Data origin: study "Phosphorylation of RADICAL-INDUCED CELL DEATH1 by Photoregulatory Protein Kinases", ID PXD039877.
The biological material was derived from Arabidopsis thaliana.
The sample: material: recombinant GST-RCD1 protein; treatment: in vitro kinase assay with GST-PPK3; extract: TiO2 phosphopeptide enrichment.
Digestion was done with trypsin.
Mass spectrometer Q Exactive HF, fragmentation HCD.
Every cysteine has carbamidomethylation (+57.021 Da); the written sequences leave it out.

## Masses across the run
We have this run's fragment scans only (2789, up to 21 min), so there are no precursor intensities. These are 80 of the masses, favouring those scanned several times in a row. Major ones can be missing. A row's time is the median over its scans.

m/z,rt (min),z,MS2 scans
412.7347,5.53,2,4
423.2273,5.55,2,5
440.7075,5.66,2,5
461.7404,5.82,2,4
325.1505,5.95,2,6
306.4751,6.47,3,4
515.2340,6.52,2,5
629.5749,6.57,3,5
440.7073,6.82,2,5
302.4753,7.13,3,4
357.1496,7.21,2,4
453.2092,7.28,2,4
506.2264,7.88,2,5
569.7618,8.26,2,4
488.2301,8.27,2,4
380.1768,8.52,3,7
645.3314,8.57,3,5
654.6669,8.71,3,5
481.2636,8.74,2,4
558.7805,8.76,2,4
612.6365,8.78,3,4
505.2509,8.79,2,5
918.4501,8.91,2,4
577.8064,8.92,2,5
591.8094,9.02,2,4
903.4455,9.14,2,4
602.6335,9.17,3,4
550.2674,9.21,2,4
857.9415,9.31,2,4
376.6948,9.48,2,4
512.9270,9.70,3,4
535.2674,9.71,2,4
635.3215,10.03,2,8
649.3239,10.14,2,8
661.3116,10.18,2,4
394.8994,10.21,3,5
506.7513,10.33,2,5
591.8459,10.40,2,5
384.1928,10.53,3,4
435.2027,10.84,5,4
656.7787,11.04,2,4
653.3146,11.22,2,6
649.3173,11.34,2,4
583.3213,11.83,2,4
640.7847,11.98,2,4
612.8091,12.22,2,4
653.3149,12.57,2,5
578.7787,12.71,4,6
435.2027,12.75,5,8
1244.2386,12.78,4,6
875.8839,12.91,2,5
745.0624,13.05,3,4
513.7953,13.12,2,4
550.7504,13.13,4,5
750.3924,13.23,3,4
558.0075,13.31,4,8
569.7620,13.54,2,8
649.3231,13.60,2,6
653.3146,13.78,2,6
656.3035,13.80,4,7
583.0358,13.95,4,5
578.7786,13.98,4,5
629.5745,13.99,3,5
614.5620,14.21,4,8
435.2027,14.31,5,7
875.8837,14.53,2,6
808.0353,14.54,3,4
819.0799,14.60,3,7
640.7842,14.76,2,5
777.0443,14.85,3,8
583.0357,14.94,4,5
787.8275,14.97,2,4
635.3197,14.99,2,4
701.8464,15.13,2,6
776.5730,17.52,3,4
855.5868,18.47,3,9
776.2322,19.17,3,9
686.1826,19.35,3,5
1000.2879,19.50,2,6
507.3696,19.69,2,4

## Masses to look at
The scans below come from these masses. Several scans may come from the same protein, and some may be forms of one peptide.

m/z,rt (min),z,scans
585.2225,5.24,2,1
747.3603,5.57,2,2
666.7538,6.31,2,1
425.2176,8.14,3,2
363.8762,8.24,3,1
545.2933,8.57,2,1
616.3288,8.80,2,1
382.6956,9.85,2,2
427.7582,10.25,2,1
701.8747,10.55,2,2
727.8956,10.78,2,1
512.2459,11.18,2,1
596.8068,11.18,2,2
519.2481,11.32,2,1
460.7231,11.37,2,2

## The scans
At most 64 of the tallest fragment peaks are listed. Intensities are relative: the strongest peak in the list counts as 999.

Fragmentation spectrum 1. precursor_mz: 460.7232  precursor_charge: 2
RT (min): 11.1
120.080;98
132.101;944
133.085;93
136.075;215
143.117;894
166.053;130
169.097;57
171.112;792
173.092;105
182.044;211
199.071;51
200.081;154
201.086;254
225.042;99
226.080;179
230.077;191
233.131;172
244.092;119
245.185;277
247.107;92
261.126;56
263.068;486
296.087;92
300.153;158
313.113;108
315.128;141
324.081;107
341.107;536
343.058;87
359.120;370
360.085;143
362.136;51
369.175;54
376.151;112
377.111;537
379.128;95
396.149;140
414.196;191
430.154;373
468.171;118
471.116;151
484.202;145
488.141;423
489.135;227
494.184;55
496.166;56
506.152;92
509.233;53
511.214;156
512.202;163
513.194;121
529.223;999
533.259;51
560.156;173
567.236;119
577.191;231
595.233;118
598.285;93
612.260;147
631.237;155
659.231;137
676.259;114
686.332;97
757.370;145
Sequences that fit:
- VAENDM(ox)LL - 99%
Protein: Inactive poly [ADP-ribose] polymerase RCD1 (RCD1, Q8RY59)
Assigned peaks:
ion	m/z
y1	132.101
a2	143.117
b2	171.112
y2	245.185
b3	300.153
int. AEN	315.128
int. END-18	341.107
int. END	359.120
int. DM(ox)L	376.151
int. NDM(ox)	377.111
b4	414.196
int. AEND	430.154
int. ENDM(ox)	506.152
b5-18	511.214
b5-17	512.202
b5	529.223
b6-64	612.260
b6-17	659.231
b6	676.259
y6-64	686.332
y7-64	757.370

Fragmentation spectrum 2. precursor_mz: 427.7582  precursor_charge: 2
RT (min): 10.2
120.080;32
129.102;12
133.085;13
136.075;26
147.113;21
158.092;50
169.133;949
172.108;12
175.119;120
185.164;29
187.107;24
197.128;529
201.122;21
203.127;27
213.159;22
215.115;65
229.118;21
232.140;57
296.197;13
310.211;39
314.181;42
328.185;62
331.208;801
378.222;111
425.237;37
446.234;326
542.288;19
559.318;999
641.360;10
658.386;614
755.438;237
Sequences that fit:
- VPVLDVGR - 99%
Protein: Inactive poly [ADP-ribose] polymerase RCD1 (RCD1, Q8RY59)
Assigned peaks:
ion	m/z
y1-17	158.092
a2	169.133
y1	175.119
int. VL-28	185.164
b2	197.128
int. LD-28	201.122
int. VL	213.159
y2-17	215.115
int. LD	229.118
y2	232.140
b3	296.197
int. PVL	310.211
y3-17	314.181
int. VLD	328.185
y3	331.208
y7^2+	378.222
int. PVLD	425.237
y4	446.234
y5-17	542.288
y5	559.318
y6-17	641.360
y6	658.386
y7	755.438

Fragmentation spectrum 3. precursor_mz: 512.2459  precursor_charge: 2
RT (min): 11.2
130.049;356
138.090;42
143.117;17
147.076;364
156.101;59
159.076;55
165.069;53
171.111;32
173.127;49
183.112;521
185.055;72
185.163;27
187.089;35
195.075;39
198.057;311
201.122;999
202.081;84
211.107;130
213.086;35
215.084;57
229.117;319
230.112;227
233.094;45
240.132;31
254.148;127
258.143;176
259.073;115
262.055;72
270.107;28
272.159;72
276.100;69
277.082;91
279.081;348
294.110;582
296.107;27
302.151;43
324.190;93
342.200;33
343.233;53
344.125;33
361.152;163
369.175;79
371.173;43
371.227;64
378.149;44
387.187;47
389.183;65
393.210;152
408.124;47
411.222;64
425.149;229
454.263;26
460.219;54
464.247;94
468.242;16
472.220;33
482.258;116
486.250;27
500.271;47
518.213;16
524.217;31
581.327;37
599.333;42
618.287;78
Sequences that fit:
- EVLSAVMM(ox)Q - 99%
Protein: Inactive poly [ADP-ribose] polymerase RCD1 (RCD1, Q8RY59)
Assigned peaks:
ion	m/z
y1-17	130.049
int. AV-28	143.117
y1	147.076
int. SA	159.076
int. AV	171.111
a2	201.122
b2-18	211.107
b2	229.117
y2-64	230.112
int. SAV-18	240.132
int. LSA-18	254.148
int. SAV	258.143
int. LSA	272.159
y2-18	276.100
y2-17	277.082
int. MM(ox)	279.081
y2	294.110
int. AVM	302.151
b3-18	324.190
b3	342.200
y3-64	361.152
int. VLSA	371.227
int. VMM(ox)	378.149
int. SAVM	389.183
y3-17	408.124
b4-18	411.222
y3	425.149
y4-64	460.219
b5-18	482.258
b5	500.271
y4	524.217
b6-18	581.327
b6	599.333
y6-64	618.287

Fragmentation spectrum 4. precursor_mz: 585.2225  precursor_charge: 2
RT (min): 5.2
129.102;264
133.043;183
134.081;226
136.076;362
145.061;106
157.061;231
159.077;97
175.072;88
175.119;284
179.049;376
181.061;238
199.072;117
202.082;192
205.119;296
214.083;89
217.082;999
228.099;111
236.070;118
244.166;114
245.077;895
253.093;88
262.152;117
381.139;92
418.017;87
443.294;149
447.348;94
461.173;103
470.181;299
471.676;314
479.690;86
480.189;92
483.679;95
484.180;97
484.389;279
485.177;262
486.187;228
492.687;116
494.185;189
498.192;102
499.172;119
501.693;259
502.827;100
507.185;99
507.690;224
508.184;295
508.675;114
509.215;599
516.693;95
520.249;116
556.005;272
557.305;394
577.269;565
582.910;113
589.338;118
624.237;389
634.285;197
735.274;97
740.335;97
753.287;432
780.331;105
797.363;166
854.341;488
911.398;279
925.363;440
Sequences that fit:
- DEATEDSCSR - 99%
Protein: Inactive poly [ADP-ribose] polymerase RCD1 (RCD1, Q8RY59)
Assigned peaks:
ion	m/z
immonium C(cam)	133.043
y1	175.119
a2	217.082
b2	245.077
y2	262.152
y4	509.215
y5	624.237
y6-18	735.274
y6	753.287
y7	854.341
y8	925.363

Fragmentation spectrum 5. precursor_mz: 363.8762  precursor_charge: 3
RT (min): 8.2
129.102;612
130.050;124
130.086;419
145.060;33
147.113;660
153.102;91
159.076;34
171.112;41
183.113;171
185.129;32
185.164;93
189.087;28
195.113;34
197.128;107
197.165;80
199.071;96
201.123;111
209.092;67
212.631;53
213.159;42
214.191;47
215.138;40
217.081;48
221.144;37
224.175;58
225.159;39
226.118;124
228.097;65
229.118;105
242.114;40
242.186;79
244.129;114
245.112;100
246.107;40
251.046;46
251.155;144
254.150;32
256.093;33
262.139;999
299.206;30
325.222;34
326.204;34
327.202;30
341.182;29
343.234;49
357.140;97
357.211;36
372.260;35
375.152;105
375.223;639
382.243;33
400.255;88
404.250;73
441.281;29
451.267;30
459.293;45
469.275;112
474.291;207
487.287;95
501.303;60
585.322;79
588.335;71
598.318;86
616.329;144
Sequences that fit:
- KLTGSEVLDK - 99%
Protein: Inactive poly [ADP-ribose] polymerase RCD1 (RCD1, Q8RY59)
Assigned peaks:
ion	m/z
y1-18	129.102
y1-17	130.086
int. GS	145.060
y1	147.113
int. TG	159.076
int. VL-28	185.164
int. SE-28	189.087
int. LT-18	197.128
int. SE-18	199.071
int. EV-28	201.123
int. VL	213.159
a2	214.191
int. LT	215.138
int. SE	217.081
b2-18	224.175
b2-17	225.159
int. TGS-18	228.097
int. EV	229.118
b2	242.186
y2-18	244.129
y2-17	245.112
int. TGS	246.107
y2	262.139
b3-18	325.222
b3-17	326.204
b3	343.234
y3-18	357.211
a4	372.260
int. TGSE	375.152
y3	375.223
b4-18	382.243
b4	400.255
a5	459.293
b5-18	469.275
y4	474.291
b5	487.287
y5-18	585.322
a6	588.335
b6-18	598.318
b6	616.329

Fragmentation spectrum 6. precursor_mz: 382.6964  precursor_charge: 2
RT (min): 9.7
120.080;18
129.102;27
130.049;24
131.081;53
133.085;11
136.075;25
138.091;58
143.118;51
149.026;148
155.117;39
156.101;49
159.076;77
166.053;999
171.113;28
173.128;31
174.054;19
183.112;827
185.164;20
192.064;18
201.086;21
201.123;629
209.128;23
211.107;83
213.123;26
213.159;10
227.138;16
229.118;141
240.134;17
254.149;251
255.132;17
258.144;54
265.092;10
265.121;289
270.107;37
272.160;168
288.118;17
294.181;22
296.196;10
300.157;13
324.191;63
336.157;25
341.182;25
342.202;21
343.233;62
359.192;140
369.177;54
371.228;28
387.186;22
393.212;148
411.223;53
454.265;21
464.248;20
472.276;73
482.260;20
Relative to scan 3, this peptide measures about 259.10 Da lighter. Recurring here: scan 3's b2 and b3. Moved by the same mass: that scan's y3 to 166.053 (y1 here), y4 to 265.121 (y2 here).
Sequences that fit:
- EVLSAVM(ox) - 98%
Protein: Inactive poly [ADP-ribose] polymerase RCD1 (RCD1, Q8RY59) (or a close relative)
Assigned peaks:
ion	m/z
int. SA-28	131.081
int. AV-28	143.118
int. SA	159.076
y1	166.053
int. AV	171.113
int. VL-28	185.164
a2	201.123
b2-18	211.107
int. VL	213.159
b2	229.118
int. SAV-18	240.134
int. SAV	258.144
y2	265.121
y3-64	272.160
b3-18	324.191
y3	336.157
b3	342.202
y4-64	359.192
int. VLSA	371.228
b4-18	411.223
y5-64	472.276
b5-18	482.260

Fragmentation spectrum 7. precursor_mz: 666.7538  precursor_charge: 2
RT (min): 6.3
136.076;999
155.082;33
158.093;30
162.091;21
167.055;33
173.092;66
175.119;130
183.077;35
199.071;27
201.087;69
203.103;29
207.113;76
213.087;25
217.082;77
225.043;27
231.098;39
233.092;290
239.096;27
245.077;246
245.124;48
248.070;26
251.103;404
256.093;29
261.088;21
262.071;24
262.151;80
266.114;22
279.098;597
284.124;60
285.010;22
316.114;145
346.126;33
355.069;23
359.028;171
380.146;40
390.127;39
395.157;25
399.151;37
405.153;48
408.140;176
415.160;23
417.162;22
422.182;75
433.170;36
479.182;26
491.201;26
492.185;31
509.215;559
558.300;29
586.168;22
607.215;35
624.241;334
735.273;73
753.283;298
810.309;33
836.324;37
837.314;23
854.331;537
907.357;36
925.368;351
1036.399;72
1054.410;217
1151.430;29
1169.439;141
Compared with scan 4, this peptide measures about 163.06 Da heavier. Shared peaks include scan 4's y1, y2, y4, y5, y6, y7 and y8. Shifted by that mass: that scan's b2 to 408.140 (b3 here).
Sequences that fit:
- YDEATEDSCSR - 99%
Protein: Inactive poly [ADP-ribose] polymerase RCD1 (RCD1, Q8RY59)
Assigned peaks:
ion	m/z
immonium Y	136.076
int. AT-18	155.082
y1-17	158.093
int. AT	173.092
y1	175.119
int. EA-18	183.077
int. EA	201.087
int. TE-28	203.103
int. TE-18	213.087
int. DE-28	217.082
int. TE	231.098
int. DE	245.077
y2-17	245.124
int. SC	248.070
a2	251.103
b2-18	261.088
y2	262.151
b2	279.098
int. DEA	316.114
int. TED	346.126
a3	380.146
b3-18	390.127
y3-17	405.153
b3	408.140
int. DEAT	417.162
y3	422.182
b4	479.182
y4-18	491.201
y4-17	492.185
y4	509.215
y5-17	607.215
y5	624.241
y6-18	735.273
y6	753.283
y7-18	836.324
y7	854.331
y8-18	907.357
y8	925.368
y9-18	1036.399
y9	1054.410
y10-18	1151.430
y10	1169.439

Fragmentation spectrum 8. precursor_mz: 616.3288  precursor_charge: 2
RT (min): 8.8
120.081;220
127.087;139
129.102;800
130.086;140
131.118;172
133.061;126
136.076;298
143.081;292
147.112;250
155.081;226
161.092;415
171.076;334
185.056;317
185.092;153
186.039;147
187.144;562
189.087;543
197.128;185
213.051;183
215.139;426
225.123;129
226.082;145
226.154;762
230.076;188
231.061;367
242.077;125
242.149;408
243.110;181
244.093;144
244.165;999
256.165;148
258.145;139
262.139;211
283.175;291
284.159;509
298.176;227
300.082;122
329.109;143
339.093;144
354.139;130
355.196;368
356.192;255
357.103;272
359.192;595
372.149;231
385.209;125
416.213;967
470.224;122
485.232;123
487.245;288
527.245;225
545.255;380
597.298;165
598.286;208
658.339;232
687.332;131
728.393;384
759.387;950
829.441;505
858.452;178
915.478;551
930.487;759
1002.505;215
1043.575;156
Sequences that fit:
- STITTLQN(deam)QPK - 50%
- STITTLQNQ(deam)PK - 45%
Too few site-determining ions to place the modification firmly.
Protein: Inactive poly [ADP-ribose] polymerase RCD1 (RCD1, Q8RY59)
Assigned peaks, taking the likeliest candidate:
ion	m/z
y1-18	129.102
y1-17	130.086
y1	147.112
a2	161.092
b2-18	171.076
b2	189.087
y2-18	226.154
y2	244.165
b3-18	284.159
y3-17	355.196
int. QN(deam)Q	372.149
b4-18	385.209
y4-17	470.224
int. LQN(deam)Q	485.232
y4	487.245
y5-17	598.286
y6	728.393
y7	829.441
y8	930.487
y9	1043.575

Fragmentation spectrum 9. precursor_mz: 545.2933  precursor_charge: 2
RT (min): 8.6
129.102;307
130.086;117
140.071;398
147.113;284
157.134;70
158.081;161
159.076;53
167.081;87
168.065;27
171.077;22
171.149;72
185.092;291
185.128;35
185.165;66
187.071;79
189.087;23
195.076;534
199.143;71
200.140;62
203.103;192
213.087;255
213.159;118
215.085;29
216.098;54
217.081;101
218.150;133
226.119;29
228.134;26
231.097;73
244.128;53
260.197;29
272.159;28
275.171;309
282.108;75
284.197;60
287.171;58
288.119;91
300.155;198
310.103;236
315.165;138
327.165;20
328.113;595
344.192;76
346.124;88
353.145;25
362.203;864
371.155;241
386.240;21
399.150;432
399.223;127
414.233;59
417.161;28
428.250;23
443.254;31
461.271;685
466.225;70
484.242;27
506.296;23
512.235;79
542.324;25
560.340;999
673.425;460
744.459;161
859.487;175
Sequences that fit:
- ETDAIVVSGAK - 99%
Protein: Inactive poly [ADP-ribose] polymerase RCD1 (RCD1, Q8RY59)
Assigned peaks:
ion	m/z
y1-18	129.102
y1-17	130.086
y1	147.113
int. AI-28	157.134
int. DA-28	159.076
int. VV-28	171.149
int. AI	185.128
int. IV-28	185.165
int. DA	187.071
int. TD-28	189.087
int. VV	199.143
y2-18	200.140
a2	203.103
b2-18	213.087
int. IV	213.159
int. SGA	216.098
int. TD	217.081
y2	218.150
int. VSG-18	226.119
b2	231.097
int. VSG	244.128
y6-17^2+	272.159
y3	275.171
int. AIV	284.197
int. TDA	288.119
int. DAI	300.155
int. VSGA	315.165
b3-18	328.113
y4-18	344.192
b3	346.124
y4	362.203
b4-18	399.150
int. DAIV	399.223
b4	417.161
y5	461.271
b5-18	512.235
y6-18	542.324
y6	560.340
y7	673.425
y8	744.459
y9	859.487

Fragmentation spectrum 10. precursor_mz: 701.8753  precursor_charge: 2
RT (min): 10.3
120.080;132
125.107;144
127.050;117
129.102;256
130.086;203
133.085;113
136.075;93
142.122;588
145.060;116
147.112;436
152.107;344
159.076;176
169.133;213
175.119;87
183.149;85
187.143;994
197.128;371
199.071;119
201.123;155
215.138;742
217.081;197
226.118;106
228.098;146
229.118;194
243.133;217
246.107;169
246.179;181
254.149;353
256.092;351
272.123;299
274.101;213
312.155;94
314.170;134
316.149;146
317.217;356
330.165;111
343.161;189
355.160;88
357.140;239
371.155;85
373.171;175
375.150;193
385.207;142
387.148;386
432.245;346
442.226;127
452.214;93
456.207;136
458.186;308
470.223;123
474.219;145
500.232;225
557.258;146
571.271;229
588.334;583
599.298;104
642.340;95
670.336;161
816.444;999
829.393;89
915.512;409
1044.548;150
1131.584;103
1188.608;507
Sequences that fit:
- LTGSEVLDK(fo)DAVK - 90%
Protein: Inactive poly [ADP-ribose] polymerase RCD1 (RCD1, Q8RY59)
Assigned peaks:
ion	m/z
int. GS-18	127.050
y1-18	129.102
y1-17	130.086
int. GS	145.060
y1	147.112
int. TG	159.076
a2	187.143
b2-18	197.128
int. SE-18	199.071
int. EV-28	201.123
b2	215.138
int. SE	217.081
int. TGS-18	228.098
int. EV	229.118
int. TGS	246.107
y2	246.179
b3-18	254.149
int. GSE-18	256.092
int. DK(fo)	272.123
int. GSE	274.101
int. SEV	316.149
y3	317.217
int. K(fo)DA	343.161
int. GSEV	373.171
int. TGSE	375.150
int. LDK(fo)	385.207
int. DK(fo)D	387.148
y4	432.245
int. K(fo)DAV	442.226
int. DK(fo)DA	458.186
b5-18	470.223
int. LDK(fo)D	500.232
y5	588.334
y7	816.444
y8	915.512
y9	1044.548
y10	1131.584
y11	1188.608

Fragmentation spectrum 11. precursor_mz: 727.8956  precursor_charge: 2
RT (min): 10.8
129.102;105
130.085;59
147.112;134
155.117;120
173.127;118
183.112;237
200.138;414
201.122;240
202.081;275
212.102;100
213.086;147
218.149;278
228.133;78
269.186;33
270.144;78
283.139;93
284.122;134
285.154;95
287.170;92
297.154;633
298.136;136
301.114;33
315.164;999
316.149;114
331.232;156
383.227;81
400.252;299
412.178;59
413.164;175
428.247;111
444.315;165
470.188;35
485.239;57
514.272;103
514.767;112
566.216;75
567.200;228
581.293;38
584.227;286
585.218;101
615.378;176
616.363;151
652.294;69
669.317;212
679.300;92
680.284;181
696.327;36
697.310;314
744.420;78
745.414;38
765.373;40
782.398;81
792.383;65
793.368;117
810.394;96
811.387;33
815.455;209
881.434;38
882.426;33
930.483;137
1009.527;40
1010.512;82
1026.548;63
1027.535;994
Sequences that fit:
- LSNLPN(deam)AEGNLIAK - 98%
Protein: Inactive poly [ADP-ribose] polymerase RCD1 (RCD1, Q8RY59)
Assigned peaks:
ion	m/z
y1-18	129.102
y1-17	130.085
y1	147.112
a2	173.127
b2-18	183.112
y2-18	200.138
b2	201.122
int. SN	202.081
int. PN(deam)	213.086
y2	218.149
int. NL	228.133
int. PN(deam)A	284.122
int. GNL	285.154
a3	287.170
b3-18	297.154
b3-17	298.136
int. EGN	301.114
b3	315.164
y3	331.232
a4	400.252
int. PN(deam)AE	413.164
b4	428.247
y4	444.315
int. PN(deam)AEG	470.188
y10^2+	514.272
int. PN(deam)AEGN	584.227
y6	615.378
y7	744.420
y8	815.455
y9	930.483
y10-18	1009.527
y10-17	1010.512
y10	1027.535

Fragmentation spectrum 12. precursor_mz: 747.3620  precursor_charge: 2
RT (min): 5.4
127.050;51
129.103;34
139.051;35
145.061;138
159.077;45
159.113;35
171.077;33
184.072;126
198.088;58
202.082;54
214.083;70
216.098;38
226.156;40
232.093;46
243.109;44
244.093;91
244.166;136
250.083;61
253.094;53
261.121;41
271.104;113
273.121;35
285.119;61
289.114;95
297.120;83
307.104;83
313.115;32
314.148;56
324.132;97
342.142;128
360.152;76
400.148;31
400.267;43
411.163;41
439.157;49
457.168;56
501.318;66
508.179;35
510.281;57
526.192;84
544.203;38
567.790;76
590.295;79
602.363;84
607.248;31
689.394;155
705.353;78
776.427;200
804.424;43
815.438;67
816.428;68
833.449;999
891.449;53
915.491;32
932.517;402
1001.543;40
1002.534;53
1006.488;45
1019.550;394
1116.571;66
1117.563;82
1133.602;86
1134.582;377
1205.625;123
Sequences that fit:
- GSGSAN(deam)SVGSSTTRPK - 99%
Protein: Inactive poly [ADP-ribose] polymerase RCD1 (RCD1, Q8RY59)
Assigned peaks:
ion	m/z
b2-18	127.050
y1-18	129.103
b2	145.061
int. SA	159.077
b3-18	184.072
int. GSA-18	198.088
b3	202.082
int. SGS-18	214.083
int. GSA	216.098
y2-18	226.156
int. SGS	232.093
y2	244.166
a4	261.121
b4-18	271.104
b4	289.114
b5-18	342.142
b5	360.152
y3	400.267
b6-18	457.168
y4	501.318
y10^2+	510.281
b7-18	544.203
y11^2+	567.790
y5	602.363
y6	689.394
y7	776.427
y8-18	815.438
y8-17	816.428
y8	833.449
y9-17	915.491
y9	932.517
y10-18	1001.543
y10	1019.550
y11-18	1116.571
y11	1134.582
y12	1205.625

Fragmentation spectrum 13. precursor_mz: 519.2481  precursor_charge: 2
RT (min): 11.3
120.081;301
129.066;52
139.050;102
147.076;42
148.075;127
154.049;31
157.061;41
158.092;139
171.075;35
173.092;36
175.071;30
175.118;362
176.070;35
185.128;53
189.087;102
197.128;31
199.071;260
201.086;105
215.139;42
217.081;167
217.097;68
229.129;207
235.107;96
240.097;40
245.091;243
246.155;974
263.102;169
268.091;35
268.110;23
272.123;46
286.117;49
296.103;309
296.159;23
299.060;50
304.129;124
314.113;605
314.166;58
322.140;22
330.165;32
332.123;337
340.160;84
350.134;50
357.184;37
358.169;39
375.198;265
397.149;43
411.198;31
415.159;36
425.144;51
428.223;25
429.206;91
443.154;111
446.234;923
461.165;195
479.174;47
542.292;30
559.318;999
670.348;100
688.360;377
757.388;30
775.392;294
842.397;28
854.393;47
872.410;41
Sequences that fit:
- (fo)-FSSEIAEAR - 85%
Protein: Inactive poly [ADP-ribose] polymerase RCD1 (RCD1, Q8RY59)
Assigned peaks:
ion	m/z
immonium F	120.081
int. SS-28	147.076
a1	148.075
int. SS-18	157.061
y1-17	158.092
int. AE-28	173.092
int. SS	175.071
y1	175.118
b1	176.070
int. IA	185.128
int. SE-28	189.087
int. SE-18	199.071
int. AE	201.086
int. SE	217.081
y2-17	229.129
a2	235.107
b2-18	245.091
y2	246.155
b2	263.102
int. AEA	272.123
a3	322.140
int. SEI	330.165
b3-18	332.123
b3	350.134
y3-18	357.184
y3-17	358.169
y3	375.198
y4-18	428.223
y4-17	429.206
y4	446.234
b4-18	461.165
b4	479.174
y5-17	542.292
y5	559.318
y6-18	670.348
y6	688.360
y7-18	757.388
y7	775.392

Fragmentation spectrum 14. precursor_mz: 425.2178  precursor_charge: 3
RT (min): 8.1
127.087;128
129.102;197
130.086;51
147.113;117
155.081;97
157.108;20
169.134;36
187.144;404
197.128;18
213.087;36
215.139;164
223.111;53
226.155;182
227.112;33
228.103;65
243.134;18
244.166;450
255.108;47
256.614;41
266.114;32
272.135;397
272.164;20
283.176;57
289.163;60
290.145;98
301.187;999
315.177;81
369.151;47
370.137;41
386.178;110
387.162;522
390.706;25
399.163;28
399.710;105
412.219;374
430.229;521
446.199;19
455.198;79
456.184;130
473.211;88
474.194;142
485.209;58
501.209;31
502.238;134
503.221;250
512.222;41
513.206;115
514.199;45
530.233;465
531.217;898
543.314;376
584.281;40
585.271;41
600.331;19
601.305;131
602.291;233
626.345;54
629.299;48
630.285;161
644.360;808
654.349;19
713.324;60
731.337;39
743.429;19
Sequences that fit:
- RDN(deam)SGVTLEGPK - 98%
Protein: Inactive poly [ADP-ribose] polymerase RCD1 (RCD1, Q8RY59)
Assigned peaks:
ion	m/z
int. GP-28	127.087
y1-18	129.102
y1-17	130.086
y1	147.113
int. GP	155.081
int. TL-28	187.144
int. TL-18	197.128
int. TL	215.139
y2-18	226.155
int. LE	243.134
y2	244.166
b2-17	255.108
b5^2+	266.114
b2	272.135
y3-18	283.176
y3	301.187
b3-18	369.151
b3-17	370.137
b3	387.162
y4-18	412.219
y4	430.229
a4	446.199
b4-18	456.184
b4	474.194
a5	503.221
b5-18	513.206
b5	531.217
y5	543.314
a6	602.291
y6-18	626.345
b6	630.285
y6	644.360
b7-18	713.324
b7	731.337
y7	743.429

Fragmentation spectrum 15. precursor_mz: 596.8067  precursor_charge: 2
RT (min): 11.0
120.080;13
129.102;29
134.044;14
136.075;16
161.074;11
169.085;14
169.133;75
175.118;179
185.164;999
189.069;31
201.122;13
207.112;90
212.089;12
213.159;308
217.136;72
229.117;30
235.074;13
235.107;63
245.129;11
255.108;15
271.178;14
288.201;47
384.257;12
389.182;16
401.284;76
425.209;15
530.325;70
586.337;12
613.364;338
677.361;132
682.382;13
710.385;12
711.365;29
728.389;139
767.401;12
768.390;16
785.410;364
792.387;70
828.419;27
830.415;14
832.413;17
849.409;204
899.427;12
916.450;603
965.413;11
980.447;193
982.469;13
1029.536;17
Sequences that fit:
- VIMGN(deam)M(ox)ELLR - 99%
Protein: Inactive poly [ADP-ribose] polymerase RCD1 (RCD1, Q8RY59)
Assigned peaks:
ion	m/z
int. MG-28	161.074
y1	175.118
a2	185.164
int. MG	189.069
b2	213.159
int. IM-28	217.136
int. IM	245.129
y2-17	271.178
y2	288.201
y3-17	384.257
y3	401.284
y7^2+	425.209
y4	530.325
y5-64	613.364
y5	677.361
y6-64	728.389
y7-64	785.410
y6	792.387
y7	849.409
y8-64	916.450
y8	980.447
y9-64	1029.536

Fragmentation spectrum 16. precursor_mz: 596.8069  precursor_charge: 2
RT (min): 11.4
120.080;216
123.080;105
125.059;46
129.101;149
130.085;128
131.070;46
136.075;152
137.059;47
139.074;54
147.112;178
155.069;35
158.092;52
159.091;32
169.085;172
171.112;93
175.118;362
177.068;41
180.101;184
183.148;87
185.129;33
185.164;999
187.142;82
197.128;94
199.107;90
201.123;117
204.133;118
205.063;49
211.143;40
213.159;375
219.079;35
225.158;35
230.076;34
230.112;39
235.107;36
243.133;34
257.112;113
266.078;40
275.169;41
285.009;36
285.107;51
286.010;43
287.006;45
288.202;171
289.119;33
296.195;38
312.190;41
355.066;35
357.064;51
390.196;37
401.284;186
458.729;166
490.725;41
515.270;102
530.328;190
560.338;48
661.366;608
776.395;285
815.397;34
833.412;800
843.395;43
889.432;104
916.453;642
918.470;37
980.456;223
The same precursor as scan 15 and at about the same time. A modification may sit on another residue here, which would move the fragments between the two sites. The peaks in common include that scan's b2, y1, y2, y3, y4 and y8.
Sequences that fit:
- VIM(ox)GN(deam)MELLR - 99%
Protein: Inactive poly [ADP-ribose] polymerase RCD1 (RCD1, Q8RY59)
Assigned peaks:
ion	m/z
y1-17	158.092
y1	175.118
int. M(ox)G-28	177.068
a2	185.164
int. M(ox)G	205.063
b2	213.159
int. EL	243.133
y2	288.202
b3-64	296.195
y3	401.284
y8-64^2+	458.729
y8^2+	490.725
y4	530.328
y5	661.366
y6	776.395
y7-18	815.397
y7	833.412
y8-64	916.453
y8	980.456

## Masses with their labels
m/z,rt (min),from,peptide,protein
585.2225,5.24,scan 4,DEATEDSCSR,RCD1
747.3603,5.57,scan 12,GSGSAN(deam)SVGSSTTRPK,RCD1
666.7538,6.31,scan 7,YDEATEDSCSR,RCD1
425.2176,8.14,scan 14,RDN(deam)SGVTLEGPK,RCD1
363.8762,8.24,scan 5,KLTGSEVLDK,RCD1
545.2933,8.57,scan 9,ETDAIVVSGAK,RCD1
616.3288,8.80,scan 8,STITTLQN(deam)QPK (site uncertain),RCD1
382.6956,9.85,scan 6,EVLSAVM(ox),RCD1 (or a close relative)
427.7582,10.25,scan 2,VPVLDVGR,RCD1
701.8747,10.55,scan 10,LTGSEVLDK(fo)DAVK,RCD1
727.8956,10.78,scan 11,LSNLPN(deam)AEGNLIAK,RCD1
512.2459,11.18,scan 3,EVLSAVMM(ox)Q,RCD1
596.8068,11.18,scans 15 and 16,VIMGN(deam)M(ox)ELLR,RCD1
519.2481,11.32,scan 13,(fo)-FSSEIAEAR,RCD1
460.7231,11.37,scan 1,VAENDM(ox)LL,RCD1

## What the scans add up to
- Scans 1, 2, 3, 4, 5, 6, 7, 8, 9, 10, 11, 12, 13, 14, 15 and 16: 15 peptides of Inactive poly [ADP-ribose] polymerase RCD1 (RCD1, Q8RY59). These scans cover residues 235-245, 256-279, 292-308, 338-346, 394-403, 450-475, 489-504, 521-528 and 561-571 of its 589 residues. 1 of the peptides could also come from a close relative.